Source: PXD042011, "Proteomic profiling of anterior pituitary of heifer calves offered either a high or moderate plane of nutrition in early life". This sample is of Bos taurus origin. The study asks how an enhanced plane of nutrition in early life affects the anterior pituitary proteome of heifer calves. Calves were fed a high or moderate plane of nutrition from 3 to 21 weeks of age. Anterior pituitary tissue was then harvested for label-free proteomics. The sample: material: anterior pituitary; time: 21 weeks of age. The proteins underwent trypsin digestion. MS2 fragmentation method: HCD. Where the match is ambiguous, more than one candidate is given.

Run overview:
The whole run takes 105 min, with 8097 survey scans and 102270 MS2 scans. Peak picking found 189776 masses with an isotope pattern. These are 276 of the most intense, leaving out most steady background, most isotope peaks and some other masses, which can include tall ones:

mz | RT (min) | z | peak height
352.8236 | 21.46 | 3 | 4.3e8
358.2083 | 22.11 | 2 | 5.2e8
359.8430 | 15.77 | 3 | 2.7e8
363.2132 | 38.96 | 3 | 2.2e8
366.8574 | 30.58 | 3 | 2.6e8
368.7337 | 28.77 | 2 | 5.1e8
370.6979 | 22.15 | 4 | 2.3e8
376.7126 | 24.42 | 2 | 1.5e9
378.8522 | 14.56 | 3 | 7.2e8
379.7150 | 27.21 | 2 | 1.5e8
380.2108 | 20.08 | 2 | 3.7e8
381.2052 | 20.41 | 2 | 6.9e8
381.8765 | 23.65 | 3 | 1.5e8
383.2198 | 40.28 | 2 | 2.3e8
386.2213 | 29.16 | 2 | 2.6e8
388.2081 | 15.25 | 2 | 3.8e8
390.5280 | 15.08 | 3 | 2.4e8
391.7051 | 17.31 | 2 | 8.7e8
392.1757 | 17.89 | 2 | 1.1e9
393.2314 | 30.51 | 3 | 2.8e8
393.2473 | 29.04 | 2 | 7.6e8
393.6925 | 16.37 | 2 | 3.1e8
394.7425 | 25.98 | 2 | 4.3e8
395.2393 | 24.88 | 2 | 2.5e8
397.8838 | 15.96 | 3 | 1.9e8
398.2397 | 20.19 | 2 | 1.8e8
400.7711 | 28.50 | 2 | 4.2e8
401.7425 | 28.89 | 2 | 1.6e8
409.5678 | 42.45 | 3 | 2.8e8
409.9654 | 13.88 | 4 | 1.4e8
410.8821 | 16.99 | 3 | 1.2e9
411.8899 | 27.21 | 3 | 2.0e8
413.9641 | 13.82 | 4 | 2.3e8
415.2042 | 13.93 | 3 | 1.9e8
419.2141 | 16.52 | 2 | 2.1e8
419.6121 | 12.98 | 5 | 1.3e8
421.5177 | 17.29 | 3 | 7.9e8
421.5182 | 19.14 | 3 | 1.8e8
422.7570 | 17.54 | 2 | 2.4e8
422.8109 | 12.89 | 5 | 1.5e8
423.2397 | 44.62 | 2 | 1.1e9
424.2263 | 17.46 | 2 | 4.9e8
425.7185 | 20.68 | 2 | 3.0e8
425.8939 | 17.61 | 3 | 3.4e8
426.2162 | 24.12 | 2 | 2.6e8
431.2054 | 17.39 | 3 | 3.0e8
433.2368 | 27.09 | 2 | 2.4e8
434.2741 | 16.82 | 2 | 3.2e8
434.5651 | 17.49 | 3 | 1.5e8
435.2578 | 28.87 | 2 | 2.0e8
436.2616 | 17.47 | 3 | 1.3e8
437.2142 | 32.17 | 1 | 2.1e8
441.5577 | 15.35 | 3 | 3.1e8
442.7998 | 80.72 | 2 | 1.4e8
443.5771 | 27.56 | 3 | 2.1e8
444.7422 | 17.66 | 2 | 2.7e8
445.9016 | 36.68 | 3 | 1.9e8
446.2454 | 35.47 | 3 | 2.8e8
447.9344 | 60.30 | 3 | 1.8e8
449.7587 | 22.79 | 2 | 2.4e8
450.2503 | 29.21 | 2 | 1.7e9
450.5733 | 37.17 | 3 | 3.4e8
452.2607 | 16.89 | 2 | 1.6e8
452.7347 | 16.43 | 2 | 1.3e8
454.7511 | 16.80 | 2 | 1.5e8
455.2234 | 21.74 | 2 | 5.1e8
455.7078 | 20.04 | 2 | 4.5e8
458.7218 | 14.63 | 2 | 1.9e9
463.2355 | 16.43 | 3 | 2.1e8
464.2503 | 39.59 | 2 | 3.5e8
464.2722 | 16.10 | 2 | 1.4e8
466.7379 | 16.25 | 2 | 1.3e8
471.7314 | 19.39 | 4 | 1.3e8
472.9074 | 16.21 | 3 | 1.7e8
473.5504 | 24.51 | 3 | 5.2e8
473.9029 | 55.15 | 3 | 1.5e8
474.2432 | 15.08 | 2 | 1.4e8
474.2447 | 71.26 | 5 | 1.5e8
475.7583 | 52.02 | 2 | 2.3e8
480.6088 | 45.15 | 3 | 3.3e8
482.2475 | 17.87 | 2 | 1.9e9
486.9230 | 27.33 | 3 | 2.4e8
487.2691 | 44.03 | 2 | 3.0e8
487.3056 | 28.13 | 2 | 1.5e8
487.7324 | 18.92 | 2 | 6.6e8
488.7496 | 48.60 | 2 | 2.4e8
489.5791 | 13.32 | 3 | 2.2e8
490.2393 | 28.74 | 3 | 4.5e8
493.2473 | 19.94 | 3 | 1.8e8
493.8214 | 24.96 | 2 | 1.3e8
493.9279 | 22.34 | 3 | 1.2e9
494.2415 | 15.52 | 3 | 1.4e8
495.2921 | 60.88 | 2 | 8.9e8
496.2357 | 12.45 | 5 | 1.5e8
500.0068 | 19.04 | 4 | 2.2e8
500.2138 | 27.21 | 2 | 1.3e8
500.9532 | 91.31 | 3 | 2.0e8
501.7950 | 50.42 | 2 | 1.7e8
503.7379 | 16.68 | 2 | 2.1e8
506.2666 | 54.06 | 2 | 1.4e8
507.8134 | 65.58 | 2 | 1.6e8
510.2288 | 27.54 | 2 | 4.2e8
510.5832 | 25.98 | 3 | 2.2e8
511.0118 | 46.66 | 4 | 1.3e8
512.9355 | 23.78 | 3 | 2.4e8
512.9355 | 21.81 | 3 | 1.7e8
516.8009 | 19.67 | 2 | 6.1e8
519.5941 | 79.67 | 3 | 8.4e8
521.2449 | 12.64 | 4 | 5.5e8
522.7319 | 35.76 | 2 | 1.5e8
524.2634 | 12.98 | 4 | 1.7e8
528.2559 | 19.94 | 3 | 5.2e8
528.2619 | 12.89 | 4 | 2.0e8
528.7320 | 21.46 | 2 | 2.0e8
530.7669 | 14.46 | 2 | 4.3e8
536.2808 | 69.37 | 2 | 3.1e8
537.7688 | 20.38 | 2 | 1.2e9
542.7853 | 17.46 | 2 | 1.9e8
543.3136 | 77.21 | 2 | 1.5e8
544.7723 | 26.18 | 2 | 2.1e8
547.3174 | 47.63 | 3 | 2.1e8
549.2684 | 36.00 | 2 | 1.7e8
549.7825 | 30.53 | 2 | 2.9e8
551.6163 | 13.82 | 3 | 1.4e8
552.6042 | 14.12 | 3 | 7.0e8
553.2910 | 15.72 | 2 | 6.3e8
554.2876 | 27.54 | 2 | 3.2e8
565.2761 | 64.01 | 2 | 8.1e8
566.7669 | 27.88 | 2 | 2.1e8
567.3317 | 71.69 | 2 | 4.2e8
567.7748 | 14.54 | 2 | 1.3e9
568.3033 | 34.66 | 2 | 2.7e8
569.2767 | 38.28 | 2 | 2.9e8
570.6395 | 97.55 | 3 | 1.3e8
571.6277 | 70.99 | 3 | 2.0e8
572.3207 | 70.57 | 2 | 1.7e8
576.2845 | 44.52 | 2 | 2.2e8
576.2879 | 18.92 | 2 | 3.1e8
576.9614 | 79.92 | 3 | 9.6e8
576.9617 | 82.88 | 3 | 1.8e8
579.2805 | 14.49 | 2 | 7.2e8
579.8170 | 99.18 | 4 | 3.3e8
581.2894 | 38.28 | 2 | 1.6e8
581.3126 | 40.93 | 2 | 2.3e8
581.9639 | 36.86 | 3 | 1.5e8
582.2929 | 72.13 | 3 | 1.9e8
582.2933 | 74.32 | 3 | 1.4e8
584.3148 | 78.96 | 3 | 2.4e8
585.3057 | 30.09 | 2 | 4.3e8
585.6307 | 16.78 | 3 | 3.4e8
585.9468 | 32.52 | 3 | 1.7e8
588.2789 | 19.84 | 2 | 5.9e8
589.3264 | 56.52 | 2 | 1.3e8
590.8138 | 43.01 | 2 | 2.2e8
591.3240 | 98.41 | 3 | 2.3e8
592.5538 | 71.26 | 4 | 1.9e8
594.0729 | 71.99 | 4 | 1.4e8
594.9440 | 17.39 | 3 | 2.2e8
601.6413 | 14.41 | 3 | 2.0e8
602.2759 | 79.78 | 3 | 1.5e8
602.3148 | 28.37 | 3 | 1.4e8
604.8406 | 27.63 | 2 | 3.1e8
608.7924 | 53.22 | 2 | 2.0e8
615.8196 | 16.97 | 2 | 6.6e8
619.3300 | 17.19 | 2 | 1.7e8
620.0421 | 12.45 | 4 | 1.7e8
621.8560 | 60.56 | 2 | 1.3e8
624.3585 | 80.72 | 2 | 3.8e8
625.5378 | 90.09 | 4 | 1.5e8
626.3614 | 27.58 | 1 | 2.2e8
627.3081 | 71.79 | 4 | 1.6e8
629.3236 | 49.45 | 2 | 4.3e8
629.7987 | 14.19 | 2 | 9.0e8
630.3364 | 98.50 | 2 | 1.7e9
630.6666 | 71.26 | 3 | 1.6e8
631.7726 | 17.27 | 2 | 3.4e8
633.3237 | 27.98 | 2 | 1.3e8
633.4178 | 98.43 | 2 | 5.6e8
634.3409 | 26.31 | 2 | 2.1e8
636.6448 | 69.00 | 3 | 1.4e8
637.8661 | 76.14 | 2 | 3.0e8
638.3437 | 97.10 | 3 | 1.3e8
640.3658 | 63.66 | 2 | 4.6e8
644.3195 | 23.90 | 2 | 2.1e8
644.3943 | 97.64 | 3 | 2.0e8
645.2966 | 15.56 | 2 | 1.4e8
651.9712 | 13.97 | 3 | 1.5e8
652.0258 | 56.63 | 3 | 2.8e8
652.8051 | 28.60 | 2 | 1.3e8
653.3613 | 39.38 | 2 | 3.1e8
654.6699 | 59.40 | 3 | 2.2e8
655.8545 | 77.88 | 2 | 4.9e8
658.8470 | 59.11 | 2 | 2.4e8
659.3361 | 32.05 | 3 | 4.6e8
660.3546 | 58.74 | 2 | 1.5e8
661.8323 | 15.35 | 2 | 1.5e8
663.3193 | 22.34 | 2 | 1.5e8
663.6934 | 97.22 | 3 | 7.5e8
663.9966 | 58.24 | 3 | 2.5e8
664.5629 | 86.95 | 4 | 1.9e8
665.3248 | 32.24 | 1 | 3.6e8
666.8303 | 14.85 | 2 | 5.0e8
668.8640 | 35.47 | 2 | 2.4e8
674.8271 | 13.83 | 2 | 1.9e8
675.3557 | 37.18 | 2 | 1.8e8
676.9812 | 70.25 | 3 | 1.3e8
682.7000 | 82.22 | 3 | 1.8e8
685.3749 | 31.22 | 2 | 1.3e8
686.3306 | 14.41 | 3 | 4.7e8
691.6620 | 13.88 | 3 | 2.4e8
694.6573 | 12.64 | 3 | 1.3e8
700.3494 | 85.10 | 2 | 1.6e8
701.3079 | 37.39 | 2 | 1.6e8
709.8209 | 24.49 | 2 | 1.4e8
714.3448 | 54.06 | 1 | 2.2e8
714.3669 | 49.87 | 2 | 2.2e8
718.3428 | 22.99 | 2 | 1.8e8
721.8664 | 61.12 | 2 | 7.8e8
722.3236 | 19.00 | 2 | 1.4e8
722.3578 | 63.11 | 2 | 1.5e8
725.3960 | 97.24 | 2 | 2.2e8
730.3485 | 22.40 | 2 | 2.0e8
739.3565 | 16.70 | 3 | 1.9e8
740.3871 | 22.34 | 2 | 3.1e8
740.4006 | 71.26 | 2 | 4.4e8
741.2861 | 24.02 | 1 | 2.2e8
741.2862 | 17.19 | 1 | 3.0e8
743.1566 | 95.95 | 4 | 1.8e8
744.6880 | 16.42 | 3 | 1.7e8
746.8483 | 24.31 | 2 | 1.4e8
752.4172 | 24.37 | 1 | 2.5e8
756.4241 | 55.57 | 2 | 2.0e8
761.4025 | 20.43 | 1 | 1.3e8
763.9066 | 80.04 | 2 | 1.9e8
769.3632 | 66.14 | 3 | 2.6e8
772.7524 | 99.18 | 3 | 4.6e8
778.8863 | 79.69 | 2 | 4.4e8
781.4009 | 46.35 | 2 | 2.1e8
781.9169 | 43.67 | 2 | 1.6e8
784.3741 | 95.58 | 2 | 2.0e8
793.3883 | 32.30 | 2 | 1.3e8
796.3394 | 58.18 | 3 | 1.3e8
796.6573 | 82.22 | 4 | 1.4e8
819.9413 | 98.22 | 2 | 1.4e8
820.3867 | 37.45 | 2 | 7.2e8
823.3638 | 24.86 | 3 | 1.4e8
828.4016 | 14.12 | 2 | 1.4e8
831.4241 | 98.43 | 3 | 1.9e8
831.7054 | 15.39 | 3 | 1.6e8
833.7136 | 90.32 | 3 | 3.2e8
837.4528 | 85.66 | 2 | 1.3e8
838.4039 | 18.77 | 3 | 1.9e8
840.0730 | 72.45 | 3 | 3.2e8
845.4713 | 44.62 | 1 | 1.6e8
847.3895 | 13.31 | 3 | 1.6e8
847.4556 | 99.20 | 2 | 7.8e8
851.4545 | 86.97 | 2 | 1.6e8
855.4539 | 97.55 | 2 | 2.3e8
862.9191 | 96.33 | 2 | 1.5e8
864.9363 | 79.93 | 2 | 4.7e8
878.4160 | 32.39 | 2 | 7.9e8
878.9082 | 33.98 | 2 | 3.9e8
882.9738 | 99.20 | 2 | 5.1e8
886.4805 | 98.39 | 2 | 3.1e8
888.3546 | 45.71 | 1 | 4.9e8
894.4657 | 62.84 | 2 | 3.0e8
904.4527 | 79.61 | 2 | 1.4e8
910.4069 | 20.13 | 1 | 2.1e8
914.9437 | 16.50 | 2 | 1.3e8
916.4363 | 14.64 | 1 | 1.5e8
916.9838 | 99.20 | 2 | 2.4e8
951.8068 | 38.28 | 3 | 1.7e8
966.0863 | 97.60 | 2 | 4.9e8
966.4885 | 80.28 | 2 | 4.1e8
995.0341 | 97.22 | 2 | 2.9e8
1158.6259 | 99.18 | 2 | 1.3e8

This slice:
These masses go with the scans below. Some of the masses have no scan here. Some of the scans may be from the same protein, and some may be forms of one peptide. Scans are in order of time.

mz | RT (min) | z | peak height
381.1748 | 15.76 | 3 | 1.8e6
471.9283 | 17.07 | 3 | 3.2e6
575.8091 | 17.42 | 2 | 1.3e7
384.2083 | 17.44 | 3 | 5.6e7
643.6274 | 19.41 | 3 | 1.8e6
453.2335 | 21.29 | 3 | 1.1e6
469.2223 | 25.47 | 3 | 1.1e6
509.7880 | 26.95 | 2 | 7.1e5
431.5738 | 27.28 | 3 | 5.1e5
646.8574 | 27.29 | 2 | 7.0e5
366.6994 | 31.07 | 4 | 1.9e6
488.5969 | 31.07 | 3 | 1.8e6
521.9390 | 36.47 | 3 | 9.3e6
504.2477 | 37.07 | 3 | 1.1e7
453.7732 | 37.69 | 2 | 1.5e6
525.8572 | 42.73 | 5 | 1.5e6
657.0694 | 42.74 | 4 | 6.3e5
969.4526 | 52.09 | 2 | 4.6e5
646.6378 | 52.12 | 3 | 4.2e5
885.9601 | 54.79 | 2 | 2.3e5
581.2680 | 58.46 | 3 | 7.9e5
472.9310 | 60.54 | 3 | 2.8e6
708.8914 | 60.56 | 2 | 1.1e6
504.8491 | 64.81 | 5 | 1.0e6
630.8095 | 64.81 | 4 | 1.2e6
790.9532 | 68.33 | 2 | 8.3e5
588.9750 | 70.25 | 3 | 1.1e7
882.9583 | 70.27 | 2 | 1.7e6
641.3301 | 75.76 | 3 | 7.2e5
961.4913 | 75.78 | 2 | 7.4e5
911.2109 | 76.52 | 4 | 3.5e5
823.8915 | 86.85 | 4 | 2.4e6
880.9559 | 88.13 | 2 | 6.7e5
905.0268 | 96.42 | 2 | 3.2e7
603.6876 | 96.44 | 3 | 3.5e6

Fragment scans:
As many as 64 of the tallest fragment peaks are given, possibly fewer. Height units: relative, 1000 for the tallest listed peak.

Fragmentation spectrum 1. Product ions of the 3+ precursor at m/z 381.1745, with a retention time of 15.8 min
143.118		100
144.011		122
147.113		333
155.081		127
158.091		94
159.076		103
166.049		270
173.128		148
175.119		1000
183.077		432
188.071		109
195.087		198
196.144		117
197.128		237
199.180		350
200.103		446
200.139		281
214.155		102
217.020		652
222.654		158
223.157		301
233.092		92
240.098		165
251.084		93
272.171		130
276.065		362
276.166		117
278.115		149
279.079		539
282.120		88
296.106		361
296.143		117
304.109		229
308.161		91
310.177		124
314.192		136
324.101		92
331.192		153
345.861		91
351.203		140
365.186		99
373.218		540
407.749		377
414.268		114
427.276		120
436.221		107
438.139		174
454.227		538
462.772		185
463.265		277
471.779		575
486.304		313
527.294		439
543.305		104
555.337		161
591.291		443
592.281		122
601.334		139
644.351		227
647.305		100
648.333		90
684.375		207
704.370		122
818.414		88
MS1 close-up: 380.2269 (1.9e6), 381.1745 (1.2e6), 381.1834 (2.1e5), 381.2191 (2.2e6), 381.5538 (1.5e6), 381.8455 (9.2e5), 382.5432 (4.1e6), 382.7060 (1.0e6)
Best candidate: C(+57.02)YNIHGSYK (prob. 99%)
Protein: Nephronectin (NPNT, A0AAA9TFM2)
Fragment assignments:
- 147.113: y1
- 310.177: y2
- 454.227: y4
- 591.291: y5
- 296.143: y5 2+
- 704.370: y6
- 818.414: y7
- 324.101: b2
- 438.139: b3
- 436.221: y4-H2O
- 296.106: a2

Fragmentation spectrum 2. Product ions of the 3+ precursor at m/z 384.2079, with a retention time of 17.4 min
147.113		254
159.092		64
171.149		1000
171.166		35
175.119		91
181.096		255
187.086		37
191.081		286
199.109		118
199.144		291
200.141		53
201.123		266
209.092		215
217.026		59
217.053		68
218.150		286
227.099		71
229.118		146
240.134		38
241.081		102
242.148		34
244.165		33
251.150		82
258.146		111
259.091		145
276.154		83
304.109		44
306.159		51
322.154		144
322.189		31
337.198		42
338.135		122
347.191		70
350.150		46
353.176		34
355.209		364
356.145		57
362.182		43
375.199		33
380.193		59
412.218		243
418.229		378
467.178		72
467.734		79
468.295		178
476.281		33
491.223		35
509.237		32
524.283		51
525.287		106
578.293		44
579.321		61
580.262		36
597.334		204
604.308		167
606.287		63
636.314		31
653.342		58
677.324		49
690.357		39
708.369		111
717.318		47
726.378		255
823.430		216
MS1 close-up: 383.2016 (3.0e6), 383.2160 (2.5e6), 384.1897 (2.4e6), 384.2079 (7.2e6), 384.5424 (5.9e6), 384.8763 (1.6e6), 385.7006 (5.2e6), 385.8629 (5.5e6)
Best candidate: VVEPEEIHAK (prob. 99%)
Protein: Methanethiol oxidase (SELENBP1, Q2KJ32)
Fragment assignments:
- 147.113: y1
- 218.150: y2
- 355.209: y3
- 468.295: y4
- 597.334: y5
- 726.378: y6
- 823.430: y7
- 412.218: y7 2+
- 199.144: b2
- 200.141: y2-H2O
- 201.123: y2-NH3
- 337.198: y3-H2O
- 579.321: y5-H2O
- 708.369: y6-H2O
- 467.734: y8-H2O 2+
- 171.149: a2
- 229.118: internal-VE
- 241.081: internal-EE-H2O
- 251.150: internal-IH
- 259.091: internal-EE
- 322.189: internal-IHA
- 338.135: internal-EPE-H2O
- 356.145: internal-EPE
- 362.182: internal-EIH-H2O
- 380.193: internal-EIH
- 509.237: internal-EEIH
- 606.287: internal-PEEIH
- 677.324: internal-PEEIHA

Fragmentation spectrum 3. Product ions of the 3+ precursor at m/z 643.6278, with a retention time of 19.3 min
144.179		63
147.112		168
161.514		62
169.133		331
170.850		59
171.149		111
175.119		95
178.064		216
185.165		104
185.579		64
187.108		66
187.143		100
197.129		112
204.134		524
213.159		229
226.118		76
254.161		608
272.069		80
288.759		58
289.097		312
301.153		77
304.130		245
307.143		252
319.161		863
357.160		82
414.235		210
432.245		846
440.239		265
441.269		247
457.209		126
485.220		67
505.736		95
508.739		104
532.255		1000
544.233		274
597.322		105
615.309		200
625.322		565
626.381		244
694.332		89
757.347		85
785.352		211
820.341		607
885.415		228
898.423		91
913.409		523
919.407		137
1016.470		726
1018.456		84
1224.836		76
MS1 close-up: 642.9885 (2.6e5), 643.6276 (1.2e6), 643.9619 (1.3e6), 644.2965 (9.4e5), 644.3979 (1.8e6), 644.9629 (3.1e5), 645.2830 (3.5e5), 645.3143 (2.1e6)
Best candidate: RPWGQC(+57.02)QPVC(+57.02)QPQC(+57.02)K (prob. 99%)
Protein: Nephronectin (NPNT, A0AAA9TFM2)
Fragment assignments:
- 147.112: y1
- 307.143: y2
- 532.255: y4
- 820.341: y6
- 919.407: y7
- 1016.470: y8
- 508.739: y8 2+
- 254.161: b2
- 440.239: b3
- 625.322: b5
- 785.352: b6
- 913.409: b7
- 457.209: b7 2+
- 505.736: b8 2+
- 597.322: a5
- 885.415: a7
- 169.133: internal-PV-CO
- 197.129: internal-PV
- 226.118: internal-QP
- 289.097: internal-QC(+57.02)
- 357.160: internal-PVC(+57.02)
- 485.220: internal-C(+57.02)QPV

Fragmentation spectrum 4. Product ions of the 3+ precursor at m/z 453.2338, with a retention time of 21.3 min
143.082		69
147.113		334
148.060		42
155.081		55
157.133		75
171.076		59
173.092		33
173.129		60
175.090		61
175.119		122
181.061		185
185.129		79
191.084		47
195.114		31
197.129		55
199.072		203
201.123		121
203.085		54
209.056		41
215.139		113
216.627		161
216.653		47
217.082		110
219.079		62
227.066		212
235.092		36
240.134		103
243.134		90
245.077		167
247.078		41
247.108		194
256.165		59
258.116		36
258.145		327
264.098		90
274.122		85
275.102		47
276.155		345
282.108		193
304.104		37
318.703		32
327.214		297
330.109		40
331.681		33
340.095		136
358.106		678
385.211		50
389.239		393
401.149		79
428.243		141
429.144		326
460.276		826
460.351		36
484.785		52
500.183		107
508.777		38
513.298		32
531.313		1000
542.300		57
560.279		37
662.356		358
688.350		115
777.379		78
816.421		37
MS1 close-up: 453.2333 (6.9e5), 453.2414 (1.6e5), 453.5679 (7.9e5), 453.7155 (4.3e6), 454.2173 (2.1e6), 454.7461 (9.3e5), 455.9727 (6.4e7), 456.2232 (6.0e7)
Best candidate: (-17.03)-QYDISDPKRPR (prob. 90%)
Protein: Methanethiol oxidase (SELENBP1, Q2KJ32)
Fragment assignments:
- 175.119: y1
- 327.214: y5 2+
- 428.243: y7 2+
- 484.785: y8 2+
- 542.300: y9 2+
- 275.102: b2
- 318.703: y5-NH3 2+
- 247.108: a2

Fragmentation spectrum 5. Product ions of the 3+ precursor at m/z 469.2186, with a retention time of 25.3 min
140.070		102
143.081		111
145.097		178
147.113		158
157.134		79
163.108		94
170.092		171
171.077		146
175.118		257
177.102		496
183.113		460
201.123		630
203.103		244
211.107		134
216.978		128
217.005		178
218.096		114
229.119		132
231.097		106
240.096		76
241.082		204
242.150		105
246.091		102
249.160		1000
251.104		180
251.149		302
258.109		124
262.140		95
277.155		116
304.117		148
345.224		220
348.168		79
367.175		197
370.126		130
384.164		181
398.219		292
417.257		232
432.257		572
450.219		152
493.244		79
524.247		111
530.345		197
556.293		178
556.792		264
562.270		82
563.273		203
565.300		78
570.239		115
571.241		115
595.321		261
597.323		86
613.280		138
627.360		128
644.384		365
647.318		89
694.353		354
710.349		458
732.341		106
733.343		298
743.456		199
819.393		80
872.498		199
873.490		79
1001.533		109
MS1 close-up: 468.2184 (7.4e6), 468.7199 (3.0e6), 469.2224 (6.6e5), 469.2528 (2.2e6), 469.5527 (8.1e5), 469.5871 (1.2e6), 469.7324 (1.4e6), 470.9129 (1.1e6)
Best candidate: (-17.03)-QVHIGQM(+15.99)YSTDK (prob. 90%)
Protein: LYR motif-containing protein 4 (LYRM4, Q0VCG0)
Fragment assignments:
- 147.113: y1
- 262.140: y2
- 450.219: y4
- 613.280: y5
- 211.107: b2
- 348.168: b3
- 183.113: a2
Probable co-eluting peptide: YLQEEVNINRK (3+), giving b2 277.155, y3 417.257, y4 530.345, y5 644.384, y6 743.456, y7 872.498, y8 1001.533

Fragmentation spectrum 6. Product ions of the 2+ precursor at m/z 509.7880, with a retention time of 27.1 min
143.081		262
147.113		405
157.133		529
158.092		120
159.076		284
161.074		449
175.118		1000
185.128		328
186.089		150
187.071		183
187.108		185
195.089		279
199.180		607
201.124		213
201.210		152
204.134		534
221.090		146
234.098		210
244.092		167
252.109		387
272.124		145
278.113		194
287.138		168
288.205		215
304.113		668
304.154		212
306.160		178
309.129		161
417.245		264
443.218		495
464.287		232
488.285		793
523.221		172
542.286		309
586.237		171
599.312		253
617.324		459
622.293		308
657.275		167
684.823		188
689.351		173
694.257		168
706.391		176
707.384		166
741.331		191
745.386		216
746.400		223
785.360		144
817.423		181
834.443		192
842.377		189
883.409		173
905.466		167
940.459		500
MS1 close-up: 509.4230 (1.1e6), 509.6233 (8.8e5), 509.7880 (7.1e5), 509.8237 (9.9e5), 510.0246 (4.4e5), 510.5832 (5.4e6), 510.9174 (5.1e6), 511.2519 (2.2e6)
Best candidate: LAQNQFIGK (prob. 99%)
Protein: Threonine synthase like 1 (THNSL1, A0AAA9T2U9)
Fragment assignments:
- 147.113: y1
- 204.134: y2
- 464.287: y4
- 706.391: y6
- 834.443: y7
- 185.128: b2
- 187.108: y2-NH3
- 689.351: y6-NH3
- 817.423: y7-NH3
- 157.133: a2
Probable co-eluting peptide: VGGHAAEYGAEALER (3+), giving y1 175.118, y3 417.245, y4 488.285, y5 617.324, b7 622.293, y7 745.386, b8 785.360, b9 842.377

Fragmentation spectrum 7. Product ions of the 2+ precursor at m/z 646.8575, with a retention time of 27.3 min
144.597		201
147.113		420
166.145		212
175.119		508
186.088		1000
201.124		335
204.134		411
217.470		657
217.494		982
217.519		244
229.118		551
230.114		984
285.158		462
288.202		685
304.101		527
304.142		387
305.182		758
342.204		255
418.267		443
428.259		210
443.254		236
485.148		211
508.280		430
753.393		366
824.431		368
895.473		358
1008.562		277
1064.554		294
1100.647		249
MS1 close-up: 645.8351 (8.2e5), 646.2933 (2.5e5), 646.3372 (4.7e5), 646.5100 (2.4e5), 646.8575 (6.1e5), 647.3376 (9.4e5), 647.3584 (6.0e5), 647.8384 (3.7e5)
Best candidate: GQVLAAAHELQR (prob. 99%)
Protein: Spectrin beta chain (SPTBN2, A0AAA9TLS4)
Fragment assignments:
- 175.119: y1
- 753.393: y6
- 824.431: y7
- 895.473: y8
- 1008.562: y9
- 186.088: b2
- 285.158: b3

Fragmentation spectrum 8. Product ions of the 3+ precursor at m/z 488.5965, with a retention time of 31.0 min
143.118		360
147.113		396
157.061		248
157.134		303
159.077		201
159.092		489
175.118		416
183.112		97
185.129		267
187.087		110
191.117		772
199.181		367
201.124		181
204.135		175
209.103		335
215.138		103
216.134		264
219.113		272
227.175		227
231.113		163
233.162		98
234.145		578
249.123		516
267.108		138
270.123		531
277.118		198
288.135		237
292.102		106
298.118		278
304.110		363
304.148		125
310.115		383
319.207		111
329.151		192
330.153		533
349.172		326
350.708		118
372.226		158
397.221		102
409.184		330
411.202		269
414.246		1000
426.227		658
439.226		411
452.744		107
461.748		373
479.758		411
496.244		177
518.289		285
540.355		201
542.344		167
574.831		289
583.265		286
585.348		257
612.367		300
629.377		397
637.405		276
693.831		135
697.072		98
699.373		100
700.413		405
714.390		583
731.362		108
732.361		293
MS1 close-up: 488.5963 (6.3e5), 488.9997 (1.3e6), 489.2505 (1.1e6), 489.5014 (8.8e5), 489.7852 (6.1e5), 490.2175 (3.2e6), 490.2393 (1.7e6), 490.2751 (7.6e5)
Best candidate: EWLLAHEGRPAGK (prob. 99%)
Protein: Methylated-DNA--protein-cysteine methyltransferase (MGMT, A0AAA9TBD1)
Fragment assignments:
- 147.113: y1
- 204.135: y2
- 372.226: y4
- 585.348: y6
- 714.390: y7
- 426.227: y8 2+
- 461.748: y9 2+
- 518.289: y10 2+
- 574.831: y11 2+
- 452.744: y9-H2O 2+
- 298.118: b2-H2O
- 411.202: b3-H2O
- 288.135: a2
- 159.092: imm W
Probable co-eluting peptide: GDHVWDGNSFDSK (3+), giving y2 234.145, b3 310.115, y3 349.172, b4 409.184, y4 496.244

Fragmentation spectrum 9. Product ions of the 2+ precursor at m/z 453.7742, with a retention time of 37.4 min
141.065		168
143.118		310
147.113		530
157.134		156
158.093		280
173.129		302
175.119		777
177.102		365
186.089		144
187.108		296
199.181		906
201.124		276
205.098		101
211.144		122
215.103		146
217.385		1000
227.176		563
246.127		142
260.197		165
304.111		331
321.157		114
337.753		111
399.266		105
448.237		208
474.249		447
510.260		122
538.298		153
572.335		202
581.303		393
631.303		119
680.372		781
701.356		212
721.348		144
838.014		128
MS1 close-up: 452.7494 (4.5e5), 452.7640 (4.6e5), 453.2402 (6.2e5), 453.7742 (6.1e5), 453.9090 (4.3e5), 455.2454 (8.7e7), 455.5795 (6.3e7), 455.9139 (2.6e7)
Best candidate: LLVATAYR (prob. 95%)
Protein: Mitochondrial inner membrane m-AAA protease component paraplegin (SPG7, A0AAA9SJL3)
Fragment assignments:
- 175.119: y1
- 510.260: y4
- 581.303: y5
- 680.372: y6
- 227.176: b2
- 158.093: y1-NH3
- 321.157: y2-NH3
- 199.181: a2

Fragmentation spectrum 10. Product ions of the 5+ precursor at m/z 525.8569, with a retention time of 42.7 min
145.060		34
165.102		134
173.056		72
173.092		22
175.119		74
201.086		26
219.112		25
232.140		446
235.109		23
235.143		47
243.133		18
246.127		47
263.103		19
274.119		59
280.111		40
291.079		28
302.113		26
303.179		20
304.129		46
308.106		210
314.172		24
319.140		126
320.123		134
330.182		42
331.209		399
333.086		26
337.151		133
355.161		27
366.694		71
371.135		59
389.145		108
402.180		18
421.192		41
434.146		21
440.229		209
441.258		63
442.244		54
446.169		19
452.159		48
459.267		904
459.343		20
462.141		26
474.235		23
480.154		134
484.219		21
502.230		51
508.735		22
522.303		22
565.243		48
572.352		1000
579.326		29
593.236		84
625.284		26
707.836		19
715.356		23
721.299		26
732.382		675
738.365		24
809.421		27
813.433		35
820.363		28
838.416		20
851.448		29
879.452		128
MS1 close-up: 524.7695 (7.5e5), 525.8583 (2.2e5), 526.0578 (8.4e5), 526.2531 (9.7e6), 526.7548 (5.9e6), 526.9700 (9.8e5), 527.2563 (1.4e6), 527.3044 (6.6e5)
Best candidate: VYMGHGGKPWVSDFNHPHYLAGR (prob. 90%)
Protein: Cytosolic non-specific dipeptidase (CNDP2, Q3ZC84)
Fragment assignments:
- 175.119: y1
- 232.140: y2
- 303.179: y3
- 579.326: y5
- 813.433: y7
- 707.836: b13 2+
- 235.143: a2
Probable co-eluting peptide: GDFC(+57.02)IQVGR (2+), giving b2 173.056, b3 320.123, y3 331.209, y4 459.267, b4 480.154, y5 572.352, b5 593.236, b6 721.299, y6 732.382, b7 820.363, y7 879.452

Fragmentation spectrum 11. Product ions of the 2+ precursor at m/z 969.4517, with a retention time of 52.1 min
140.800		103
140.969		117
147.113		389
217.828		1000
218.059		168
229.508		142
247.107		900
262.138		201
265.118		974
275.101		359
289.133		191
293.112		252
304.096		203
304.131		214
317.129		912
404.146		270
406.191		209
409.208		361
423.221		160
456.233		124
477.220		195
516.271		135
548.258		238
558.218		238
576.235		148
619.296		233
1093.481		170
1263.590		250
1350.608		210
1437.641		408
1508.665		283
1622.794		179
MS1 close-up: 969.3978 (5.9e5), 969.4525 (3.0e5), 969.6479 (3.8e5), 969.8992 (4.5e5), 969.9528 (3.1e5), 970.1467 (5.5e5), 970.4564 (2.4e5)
Best candidate: C(+57.02)GVLASSGLC(+57.02)QSVAAAC(+57.02)AR (prob. 99%)
Protein: Microfibril associated protein 2 (MFAP2, A0ABI0P6J0)
Fragment assignments:
- 406.191: y3
- 477.220: y4
- 548.258: y5
- 619.296: y6
- 1093.481: y10
- 1263.590: y12
- 1350.608: y13
- 1437.641: y14
- 1508.665: y15
- 218.059: b2
- 317.129: b3
- 289.133: a3

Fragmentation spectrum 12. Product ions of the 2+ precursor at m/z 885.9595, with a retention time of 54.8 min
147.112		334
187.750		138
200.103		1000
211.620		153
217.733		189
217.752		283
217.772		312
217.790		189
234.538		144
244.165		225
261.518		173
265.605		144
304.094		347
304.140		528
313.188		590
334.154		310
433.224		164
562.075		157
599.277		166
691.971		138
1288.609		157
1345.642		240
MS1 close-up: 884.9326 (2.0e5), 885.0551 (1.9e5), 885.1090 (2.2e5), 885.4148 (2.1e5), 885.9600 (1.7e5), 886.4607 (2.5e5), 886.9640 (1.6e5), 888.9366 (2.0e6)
Best candidate: AQIIGSQNENGWAVGVK (prob. 90%)
Protein: Threonine synthase like 1 (THNSL1, A0AAA9T2U9)
Fragment assignments:
- 147.112: y1
- 1288.609: y12
- 1345.642: y13
- 200.103: b2
- 313.188: b3

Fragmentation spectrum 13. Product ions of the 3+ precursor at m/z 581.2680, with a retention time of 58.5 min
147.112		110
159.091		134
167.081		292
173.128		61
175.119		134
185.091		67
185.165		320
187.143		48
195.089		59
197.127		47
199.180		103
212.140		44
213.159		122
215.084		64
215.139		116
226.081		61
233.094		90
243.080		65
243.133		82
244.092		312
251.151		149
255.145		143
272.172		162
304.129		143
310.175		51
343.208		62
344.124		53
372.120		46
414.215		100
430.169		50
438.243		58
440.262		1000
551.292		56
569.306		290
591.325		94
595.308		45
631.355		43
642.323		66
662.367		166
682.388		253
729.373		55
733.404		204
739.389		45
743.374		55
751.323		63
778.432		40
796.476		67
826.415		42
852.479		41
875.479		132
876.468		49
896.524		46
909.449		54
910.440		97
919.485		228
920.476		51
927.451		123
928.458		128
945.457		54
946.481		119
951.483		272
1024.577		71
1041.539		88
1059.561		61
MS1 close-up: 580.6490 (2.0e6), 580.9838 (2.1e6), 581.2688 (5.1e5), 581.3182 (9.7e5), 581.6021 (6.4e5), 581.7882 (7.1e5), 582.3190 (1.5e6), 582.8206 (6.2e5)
Best candidate: EMENYEAPFHYLAK (prob. 90%)
Protein: Intraflagellar transport protein 27 homolog (IFT27, Q0VCN3)
Fragment assignments:
- 147.112: y1
- 631.355: y5
- 778.432: y6
- 875.479: y7
- 438.243: y7 2+
- 243.080: b2-H2O
- 372.120: b3-H2O
- 233.094: a2
Probable co-eluting peptide: IHYLDTTTLIEPAPR (3+), giving y1 175.119, b2 251.151, y2 272.172, y3 343.208, b3 414.215, y4 440.262, y5 569.306, b5 642.323, y6 682.388, b6 743.374, y8 896.524

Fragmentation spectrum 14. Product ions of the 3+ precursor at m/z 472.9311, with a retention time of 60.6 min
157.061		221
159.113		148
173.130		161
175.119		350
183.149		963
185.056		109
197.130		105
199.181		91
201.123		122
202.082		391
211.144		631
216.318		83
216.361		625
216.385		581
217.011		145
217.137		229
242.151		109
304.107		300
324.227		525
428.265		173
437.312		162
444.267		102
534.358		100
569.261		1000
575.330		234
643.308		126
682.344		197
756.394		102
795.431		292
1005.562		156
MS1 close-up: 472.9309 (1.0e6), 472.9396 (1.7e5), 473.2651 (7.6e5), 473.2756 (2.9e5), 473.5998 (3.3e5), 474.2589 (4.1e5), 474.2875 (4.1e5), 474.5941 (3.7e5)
Best candidate: SNPIPILIPC(+57.02)HR (prob. 99%)
Protein: Methylated-DNA--protein-cysteine methyltransferase (MGMT, A0AAA9TBD1)
Fragment assignments:
- 175.119: y1
- 569.261: y4
- 682.344: y5
- 795.431: y6
- 1005.562: y8
- 202.082: b2
- 185.056: b2-NH3
- 324.227: internal-IPI
- 437.312: internal-IPIL

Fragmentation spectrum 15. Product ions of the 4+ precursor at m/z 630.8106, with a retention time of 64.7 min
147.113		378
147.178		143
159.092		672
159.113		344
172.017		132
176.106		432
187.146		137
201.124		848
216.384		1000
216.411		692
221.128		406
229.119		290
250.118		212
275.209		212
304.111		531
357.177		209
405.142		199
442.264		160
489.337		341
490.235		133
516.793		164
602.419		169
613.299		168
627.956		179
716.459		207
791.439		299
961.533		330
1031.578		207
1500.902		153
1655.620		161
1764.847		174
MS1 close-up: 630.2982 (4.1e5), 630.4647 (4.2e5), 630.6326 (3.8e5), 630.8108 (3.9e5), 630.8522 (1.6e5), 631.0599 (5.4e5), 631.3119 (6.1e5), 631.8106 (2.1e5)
Best candidate: FTDDDRTDHLSWEWNLTIKK (prob. 90%)
Protein: Rho GDP-dissociation inhibitor 1 (ARHGDIA, P19803)
Fragment assignments:
- 147.113: y1
- 275.209: y2
- 489.337: y4
- 602.419: y5
- 716.459: y6
- 1031.578: y8
- 221.128: a2
- 442.264: internal-NLTI
- 159.092: imm W

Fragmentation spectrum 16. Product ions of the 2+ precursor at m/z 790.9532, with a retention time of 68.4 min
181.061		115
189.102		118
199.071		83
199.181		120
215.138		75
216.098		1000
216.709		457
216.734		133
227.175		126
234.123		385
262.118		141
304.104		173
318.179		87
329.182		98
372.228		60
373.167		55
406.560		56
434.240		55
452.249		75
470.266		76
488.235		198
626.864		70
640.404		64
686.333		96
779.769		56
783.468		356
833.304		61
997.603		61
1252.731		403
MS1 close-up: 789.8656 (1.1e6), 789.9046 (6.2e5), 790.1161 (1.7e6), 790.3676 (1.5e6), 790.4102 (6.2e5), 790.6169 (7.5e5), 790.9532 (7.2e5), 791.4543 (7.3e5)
Best candidate: SQIPGTTLPGVLVGNK (prob. 90%)
Protein: Intraflagellar transport protein 27 homolog (IFT27, Q0VCN3)
Fragment assignments:
- 318.179: y3
- 783.468: y8
- 997.603: y10
- 1252.731: y13
- 626.864: y13 2+
- 216.098: b2
- 329.182: b3
- 199.071: b2-NH3
- 215.138: internal-TL

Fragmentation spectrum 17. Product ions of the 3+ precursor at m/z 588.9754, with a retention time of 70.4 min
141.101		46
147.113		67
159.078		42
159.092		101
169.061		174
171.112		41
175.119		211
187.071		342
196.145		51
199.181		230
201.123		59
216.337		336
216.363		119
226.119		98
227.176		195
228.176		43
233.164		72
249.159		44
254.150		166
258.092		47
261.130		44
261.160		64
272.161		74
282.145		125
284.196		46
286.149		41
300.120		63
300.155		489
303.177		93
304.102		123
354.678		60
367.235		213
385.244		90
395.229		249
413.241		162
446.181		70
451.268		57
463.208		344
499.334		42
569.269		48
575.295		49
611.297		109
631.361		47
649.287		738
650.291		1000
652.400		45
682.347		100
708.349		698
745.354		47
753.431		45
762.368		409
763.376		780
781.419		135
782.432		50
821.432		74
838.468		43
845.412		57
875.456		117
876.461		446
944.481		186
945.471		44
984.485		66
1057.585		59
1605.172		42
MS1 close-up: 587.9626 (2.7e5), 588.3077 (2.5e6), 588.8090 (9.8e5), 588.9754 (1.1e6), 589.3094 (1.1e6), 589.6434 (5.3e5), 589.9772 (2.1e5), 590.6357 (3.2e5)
Best candidate: GPREELVYLPC(+57.02)IYR (prob. 99%)
Protein: Methanethiol oxidase (SELENBP1, Q2KJ32)
Fragment assignments:
- 175.119: y1
- 451.268: y3
- 611.297: y4
- 708.349: y5
- 354.678: y5 2+
- 821.432: y6
- 984.485: y7
- 569.269: b5
- 682.347: b6
- 781.419: b7
- 944.481: b8

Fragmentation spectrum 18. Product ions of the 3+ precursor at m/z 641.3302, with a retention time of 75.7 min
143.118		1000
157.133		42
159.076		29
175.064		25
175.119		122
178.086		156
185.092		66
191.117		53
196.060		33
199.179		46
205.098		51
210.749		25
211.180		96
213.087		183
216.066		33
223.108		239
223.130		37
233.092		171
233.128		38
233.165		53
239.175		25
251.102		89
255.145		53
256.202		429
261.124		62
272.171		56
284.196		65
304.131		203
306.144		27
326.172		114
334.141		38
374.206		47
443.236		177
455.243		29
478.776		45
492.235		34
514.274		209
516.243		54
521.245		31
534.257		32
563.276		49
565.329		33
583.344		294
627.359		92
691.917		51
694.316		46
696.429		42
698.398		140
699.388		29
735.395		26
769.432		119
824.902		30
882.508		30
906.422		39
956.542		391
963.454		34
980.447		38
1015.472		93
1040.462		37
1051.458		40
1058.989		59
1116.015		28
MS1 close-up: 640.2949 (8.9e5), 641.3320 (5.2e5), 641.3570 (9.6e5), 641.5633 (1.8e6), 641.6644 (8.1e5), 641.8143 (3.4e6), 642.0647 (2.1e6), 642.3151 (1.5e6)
Best candidate: FGETVSYQQLAALAGNPR (prob. 99%)
Protein: Methylated-DNA--protein-cysteine methyltransferase (MGMT, A0AAA9TBD1)
Fragment assignments:
- 175.119: y1
- 272.171: y2
- 443.236: y4
- 514.274: y5
- 627.359: y6
- 698.398: y7
- 769.432: y8
- 882.508: y9
- 205.098: b2
- 334.141: b3
- 534.257: b5
- 1040.462: b9
- 255.145: y2-NH3
- 735.395: y14-H2O 2+
- 516.243: b5-H2O
- 306.144: a3
Probable co-eluting peptide: DPIPYLPPLEK (2+), giving b2 213.087, b3 326.172, y5 583.344, y6 696.429, y8 956.542

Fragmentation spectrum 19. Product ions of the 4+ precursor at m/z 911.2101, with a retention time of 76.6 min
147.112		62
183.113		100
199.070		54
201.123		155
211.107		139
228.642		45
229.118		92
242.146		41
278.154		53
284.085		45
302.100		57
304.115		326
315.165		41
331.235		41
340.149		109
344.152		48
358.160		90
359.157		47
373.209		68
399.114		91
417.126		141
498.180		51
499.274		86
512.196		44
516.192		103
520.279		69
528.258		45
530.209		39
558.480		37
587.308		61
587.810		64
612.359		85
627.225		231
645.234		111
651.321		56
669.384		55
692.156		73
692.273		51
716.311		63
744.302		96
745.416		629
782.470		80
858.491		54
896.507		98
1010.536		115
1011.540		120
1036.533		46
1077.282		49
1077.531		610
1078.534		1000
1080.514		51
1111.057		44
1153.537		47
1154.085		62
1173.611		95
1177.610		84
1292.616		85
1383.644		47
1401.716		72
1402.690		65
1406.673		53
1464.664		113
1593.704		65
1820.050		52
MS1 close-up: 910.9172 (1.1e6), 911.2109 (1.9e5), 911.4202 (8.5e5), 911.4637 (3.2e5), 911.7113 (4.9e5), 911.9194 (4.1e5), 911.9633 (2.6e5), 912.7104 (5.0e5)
Best candidate: RGWVLGLNNYYSFASQQQKPEDTTIPSTELAK (prob. 60%) or RGWVLGINNYYSFASQQQKPEDTTIPSTELAK (prob. 30%)
Mass alone cannot separate the I and L versions.
Protein: 26S proteasome non-ATPase regulatory subunit 8 (PSMD8, Q3SYT7)
Fragment assignments (first sequence):
- 147.112: y1
- 331.235: y3
- 745.416: y7
- 373.209: y7 2+
- 858.491: y8
- 1401.716: y13
- 1036.533: y19 2+
- 499.274: b4
- 612.359: b5
- 669.384: b6
- 782.470: b7
- 896.507: b8
- 1010.536: b9
- 1173.611: b10
- 587.308: b10 2+
- 201.123: y2-NH3
- 1406.673: b12-NH3
- 1383.644: b24-H2O 2+
- 587.810: b10 2+ isotope
- 1011.540: b9 isotope
Probable co-eluting peptide: EVEGDDVPESIMLEMK (2+), giving b2 229.118, y2 278.154, b3 358.160, y4 520.279, b5 530.209, b6 645.234, y5 651.321, b7 744.302, y9 1077.531

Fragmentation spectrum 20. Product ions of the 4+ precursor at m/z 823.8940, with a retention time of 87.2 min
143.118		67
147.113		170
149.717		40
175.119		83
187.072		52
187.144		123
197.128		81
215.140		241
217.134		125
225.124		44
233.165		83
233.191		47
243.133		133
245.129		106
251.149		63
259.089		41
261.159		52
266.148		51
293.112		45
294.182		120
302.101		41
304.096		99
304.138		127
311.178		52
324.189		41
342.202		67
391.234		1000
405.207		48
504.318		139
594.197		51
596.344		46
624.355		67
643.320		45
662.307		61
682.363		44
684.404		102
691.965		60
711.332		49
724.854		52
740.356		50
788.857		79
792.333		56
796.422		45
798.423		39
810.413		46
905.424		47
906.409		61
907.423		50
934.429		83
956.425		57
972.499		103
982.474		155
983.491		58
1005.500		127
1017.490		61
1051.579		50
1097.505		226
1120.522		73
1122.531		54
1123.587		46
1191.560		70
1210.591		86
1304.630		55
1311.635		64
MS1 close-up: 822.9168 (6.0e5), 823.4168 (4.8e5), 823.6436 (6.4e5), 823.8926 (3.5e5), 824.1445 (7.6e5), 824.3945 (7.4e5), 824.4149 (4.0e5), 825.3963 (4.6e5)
Best candidate: SKTDC(+57.02)HAGVGGTIYEYGALTIDGEEYIPFK isolated at M+1 (prob. 90%)
Protein: Glutathione peroxidase 3 (GPX3, P37141)
Fragment assignments:
- 147.113: y1
- 294.182: y2
- 391.234: y3
- 504.318: y4
- 796.422: y6
- 982.474: y8
- 1097.505: y9
- 1210.591: y10
- 1311.635: y11
- 956.425: b9
- 788.857: b15 2+
- 934.429: b18 2+
- 302.101: internal-DGE

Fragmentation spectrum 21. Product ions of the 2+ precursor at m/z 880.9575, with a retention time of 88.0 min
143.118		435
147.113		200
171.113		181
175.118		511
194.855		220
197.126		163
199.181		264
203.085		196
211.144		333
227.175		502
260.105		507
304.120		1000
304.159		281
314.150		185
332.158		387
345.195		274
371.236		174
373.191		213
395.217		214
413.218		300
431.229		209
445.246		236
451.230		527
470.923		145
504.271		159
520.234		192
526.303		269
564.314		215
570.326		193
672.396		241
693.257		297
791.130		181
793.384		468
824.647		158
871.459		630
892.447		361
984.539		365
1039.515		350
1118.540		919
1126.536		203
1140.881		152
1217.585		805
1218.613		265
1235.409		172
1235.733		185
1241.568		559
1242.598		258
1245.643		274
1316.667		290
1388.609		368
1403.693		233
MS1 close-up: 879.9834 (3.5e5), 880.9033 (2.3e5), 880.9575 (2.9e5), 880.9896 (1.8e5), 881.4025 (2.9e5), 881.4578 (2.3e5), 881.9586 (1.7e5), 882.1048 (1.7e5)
Best candidate: LPFSVVSEDDLAALER (prob. 99%)
Protein: D-2-hydroxyglutarate dehydrogenase, mitochondrial (D2HGDH, Q1JPD3)
Fragment assignments:
- 175.118: y1
- 304.159: y2
- 672.396: y6
- 1118.540: y10
- 1217.585: y11
- 1316.667: y12
- 1403.693: y13
- 211.144: b2
- 445.246: b4
- 526.303: b5-H2O
- 314.150: internal-PFS-H2O
- 332.158: internal-PFS
- 431.229: internal-PFSV

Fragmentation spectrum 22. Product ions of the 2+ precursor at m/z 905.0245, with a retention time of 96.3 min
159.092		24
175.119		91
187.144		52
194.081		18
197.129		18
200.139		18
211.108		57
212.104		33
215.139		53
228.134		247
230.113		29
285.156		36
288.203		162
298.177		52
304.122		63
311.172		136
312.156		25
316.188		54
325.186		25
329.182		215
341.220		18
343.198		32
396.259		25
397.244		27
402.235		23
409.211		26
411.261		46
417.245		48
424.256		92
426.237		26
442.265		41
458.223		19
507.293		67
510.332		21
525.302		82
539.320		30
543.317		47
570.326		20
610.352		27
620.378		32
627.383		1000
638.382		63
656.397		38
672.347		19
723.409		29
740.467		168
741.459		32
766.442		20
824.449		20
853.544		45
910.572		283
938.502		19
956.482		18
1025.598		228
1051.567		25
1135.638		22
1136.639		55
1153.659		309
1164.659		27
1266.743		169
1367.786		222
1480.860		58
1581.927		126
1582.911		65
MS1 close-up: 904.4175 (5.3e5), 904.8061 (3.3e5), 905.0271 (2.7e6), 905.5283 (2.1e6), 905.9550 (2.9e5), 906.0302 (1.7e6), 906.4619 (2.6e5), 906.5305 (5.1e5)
Best candidate: VQTLTLQDGLIPLEIR (prob. 99%)
Protein: Methanethiol oxidase (SELENBP1, Q2KJ32)
Fragment assignments:
- 175.119: y1
- 288.203: y2
- 417.245: y3
- 627.383: y5
- 740.467: y6
- 853.544: y7
- 910.572: y8
- 1025.598: y9
- 1153.659: y10
- 1266.743: y11
- 1367.786: y12
- 1480.860: y13
- 1581.927: y14
- 228.134: b2
- 329.182: b3
- 442.265: b4
- 543.317: b5
- 656.397: b6
- 610.352: y5-NH3
- 1135.638: y10-H2O
- 1136.639: y10-NH3
- 211.108: b2-NH3
- 311.172: b3-H2O
- 312.156: b3-NH3
- 424.256: b4-H2O
- 525.302: b5-H2O
- 638.382: b6-H2O
- 766.442: b7-H2O
- 938.502: b9-H2O
- 1164.659: b11-H2O
- 200.139: a2
- 187.144: internal-TL-CO
- 197.129: internal-TL-H2O
- 212.104: internal-QT-H2O
- 215.139: internal-TL
- 230.113: internal-QT
- 298.177: internal-TLT-H2O
- 316.188: internal-TLT
- 325.186: internal-QTL-H2O
- 343.198: internal-QTL
- 458.223: internal-TLQD

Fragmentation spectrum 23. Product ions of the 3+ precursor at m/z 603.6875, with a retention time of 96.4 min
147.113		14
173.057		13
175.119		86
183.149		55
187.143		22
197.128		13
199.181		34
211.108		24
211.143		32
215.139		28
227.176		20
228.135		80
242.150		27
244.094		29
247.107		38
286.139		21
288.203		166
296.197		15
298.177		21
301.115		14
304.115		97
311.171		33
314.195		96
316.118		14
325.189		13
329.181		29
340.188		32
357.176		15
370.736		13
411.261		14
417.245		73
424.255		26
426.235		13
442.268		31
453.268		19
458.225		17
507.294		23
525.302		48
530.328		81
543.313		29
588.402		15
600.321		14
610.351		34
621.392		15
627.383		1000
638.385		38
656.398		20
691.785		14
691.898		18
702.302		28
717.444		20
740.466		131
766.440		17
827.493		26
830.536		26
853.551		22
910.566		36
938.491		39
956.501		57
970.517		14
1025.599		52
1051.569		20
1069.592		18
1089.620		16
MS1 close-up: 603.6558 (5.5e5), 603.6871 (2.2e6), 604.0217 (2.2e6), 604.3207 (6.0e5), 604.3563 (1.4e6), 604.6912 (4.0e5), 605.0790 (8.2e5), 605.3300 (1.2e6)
The same neutral mass as scan 22, at another charge and at about the same time. Recurring here: that scan's y1, y2, y3, y5, y6, y7, y8 and y9.
Best candidate: VQTLTLQDGLIPLEIR (prob. 99%)
Protein: Methanethiol oxidase (SELENBP1, Q2KJ32)
Fragment assignments:
- 175.119: y1
- 288.203: y2
- 417.245: y3
- 530.328: y4
- 627.383: y5
- 314.195: y5 2+
- 740.466: y6
- 370.736: y6 2+
- 853.551: y7
- 910.566: y8
- 1025.599: y9
- 228.135: b2
- 329.181: b3
- 442.268: b4
- 543.313: b5
- 656.398: b6
- 956.501: b9
- 1069.592: b10
- 610.351: y5-NH3
- 211.108: b2-NH3
- 311.171: b3-H2O
- 424.255: b4-H2O
- 525.302: b5-H2O
- 638.385: b6-H2O
- 766.440: b7-H2O
- 938.491: b9-H2O
- 1051.569: b10-H2O
- 173.057: internal-DG
- 183.149: internal-IP-CO
- 187.143: internal-TL-CO
- 197.128: internal-TL-H2O
- 199.181: internal-LI-CO
- 211.143: internal-IP
- 215.139: internal-TL
- 227.176: internal-LI
- 242.150: internal-LQ
- 244.094: internal-QD
- 286.139: internal-DGL
- 301.115: internal-QDG
- 340.188: internal-PLE
- 357.176: internal-LQD
- 453.268: internal-IPLE
- 458.225: internal-TLQD

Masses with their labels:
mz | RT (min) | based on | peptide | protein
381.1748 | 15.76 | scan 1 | C(+57.02)YNIHGSYK | NPNT
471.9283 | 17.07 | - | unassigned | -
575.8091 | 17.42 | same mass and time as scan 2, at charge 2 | VVEPEEIHAK | SELENBP1
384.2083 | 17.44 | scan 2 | VVEPEEIHAK | SELENBP1
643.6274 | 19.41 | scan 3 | RPWGQC(+57.02)QPVC(+57.02)QPQC(+57.02)K | NPNT
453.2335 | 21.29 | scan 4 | (-17.03)-QYDISDPKRPR | SELENBP1
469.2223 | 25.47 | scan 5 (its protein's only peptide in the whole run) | (-17.03)-QVHIGQM(+15.99)YSTDK | LYRM4 (rests on one peptide)
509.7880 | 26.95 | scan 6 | LAQNQFIGK | THNSL1
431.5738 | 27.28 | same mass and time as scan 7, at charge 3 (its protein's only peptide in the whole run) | GQVLAAAHELQR | SPTBN2 (rests on one peptide)
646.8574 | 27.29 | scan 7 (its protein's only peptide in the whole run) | GQVLAAAHELQR | SPTBN2 (rests on one peptide)
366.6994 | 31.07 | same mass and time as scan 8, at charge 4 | EWLLAHEGRPAGK | MGMT
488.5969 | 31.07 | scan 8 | EWLLAHEGRPAGK | MGMT
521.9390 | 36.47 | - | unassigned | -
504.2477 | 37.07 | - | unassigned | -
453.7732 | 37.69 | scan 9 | LLVATAYR | SPG7
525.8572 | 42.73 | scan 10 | VYMGHGGKPWVSDFNHPHYLAGR | CNDP2
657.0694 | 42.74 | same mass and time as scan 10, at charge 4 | VYMGHGGKPWVSDFNHPHYLAGR | CNDP2
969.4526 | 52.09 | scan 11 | C(+57.02)GVLASSGLC(+57.02)QSVAAAC(+57.02)AR | MFAP2
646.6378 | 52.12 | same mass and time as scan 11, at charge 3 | C(+57.02)GVLASSGLC(+57.02)QSVAAAC(+57.02)AR | MFAP2
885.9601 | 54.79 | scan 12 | AQIIGSQNENGWAVGVK | THNSL1
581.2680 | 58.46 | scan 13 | EMENYEAPFHYLAK | IFT27
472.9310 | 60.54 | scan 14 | SNPIPILIPC(+57.02)HR | MGMT
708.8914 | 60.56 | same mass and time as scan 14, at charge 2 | SNPIPILIPC(+57.02)HR | MGMT
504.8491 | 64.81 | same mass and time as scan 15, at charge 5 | FTDDDRTDHLSWEWNLTIKK | ARHGDIA
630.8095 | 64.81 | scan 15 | FTDDDRTDHLSWEWNLTIKK | ARHGDIA
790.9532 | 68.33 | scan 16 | SQIPGTTLPGVLVGNK | IFT27
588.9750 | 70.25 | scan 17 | GPREELVYLPC(+57.02)IYR | SELENBP1
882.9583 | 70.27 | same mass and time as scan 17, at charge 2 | GPREELVYLPC(+57.02)IYR | SELENBP1
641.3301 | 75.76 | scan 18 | FGETVSYQQLAALAGNPR | MGMT
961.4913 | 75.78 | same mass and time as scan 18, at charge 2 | FGETVSYQQLAALAGNPR | MGMT
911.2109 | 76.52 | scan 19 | RGWVLGLNNYYSFASQQQKPEDTTIPSTELAK (I or L uncertain) | PSMD8
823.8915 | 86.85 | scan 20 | SKTDC(+57.02)HAGVGGTIYEYGALTIDGEEYIPFK isolated at M+1 | GPX3
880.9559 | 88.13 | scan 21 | LPFSVVSEDDLAALER | D2HGDH
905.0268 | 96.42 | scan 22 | VQTLTLQDGLIPLEIR | SELENBP1
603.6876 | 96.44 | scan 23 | VQTLTLQDGLIPLEIR | SELENBP1

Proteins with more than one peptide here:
- Scans 1 and 3: 2 peptides of Nephronectin (NPNT, A0AAA9TFM2). These scans cover residues 51-65 and 231-239 of its 643 residues.
- Scans 2, 4, 17, 22 and 23: 4 peptides of Methanethiol oxidase (SELENBP1, Q2KJ32). These scans cover residues 21-34, 121-130, 239-254 and 334-344 of its 472 residues.
- Scans 6 and 12: 2 peptides of Threonine synthase like 1 (THNSL1, A0AAA9T2U9). These scans cover residues 418-434 and 737-745 of its 748 residues.
- Scans 8, 14 and 18: 3 peptides of Methylated-DNA--protein-cysteine methyltransferase (MGMT, A0AAA9TBD1). These scans cover residues 248-265, 276-287 and 306-318 of its 347 residues.
- Scans 13 and 16: 2 peptides of Intraflagellar transport protein 27 homolog (IFT27, Q0VCN3). These scans cover residues 109-124 and 156-169 of its 186 residues.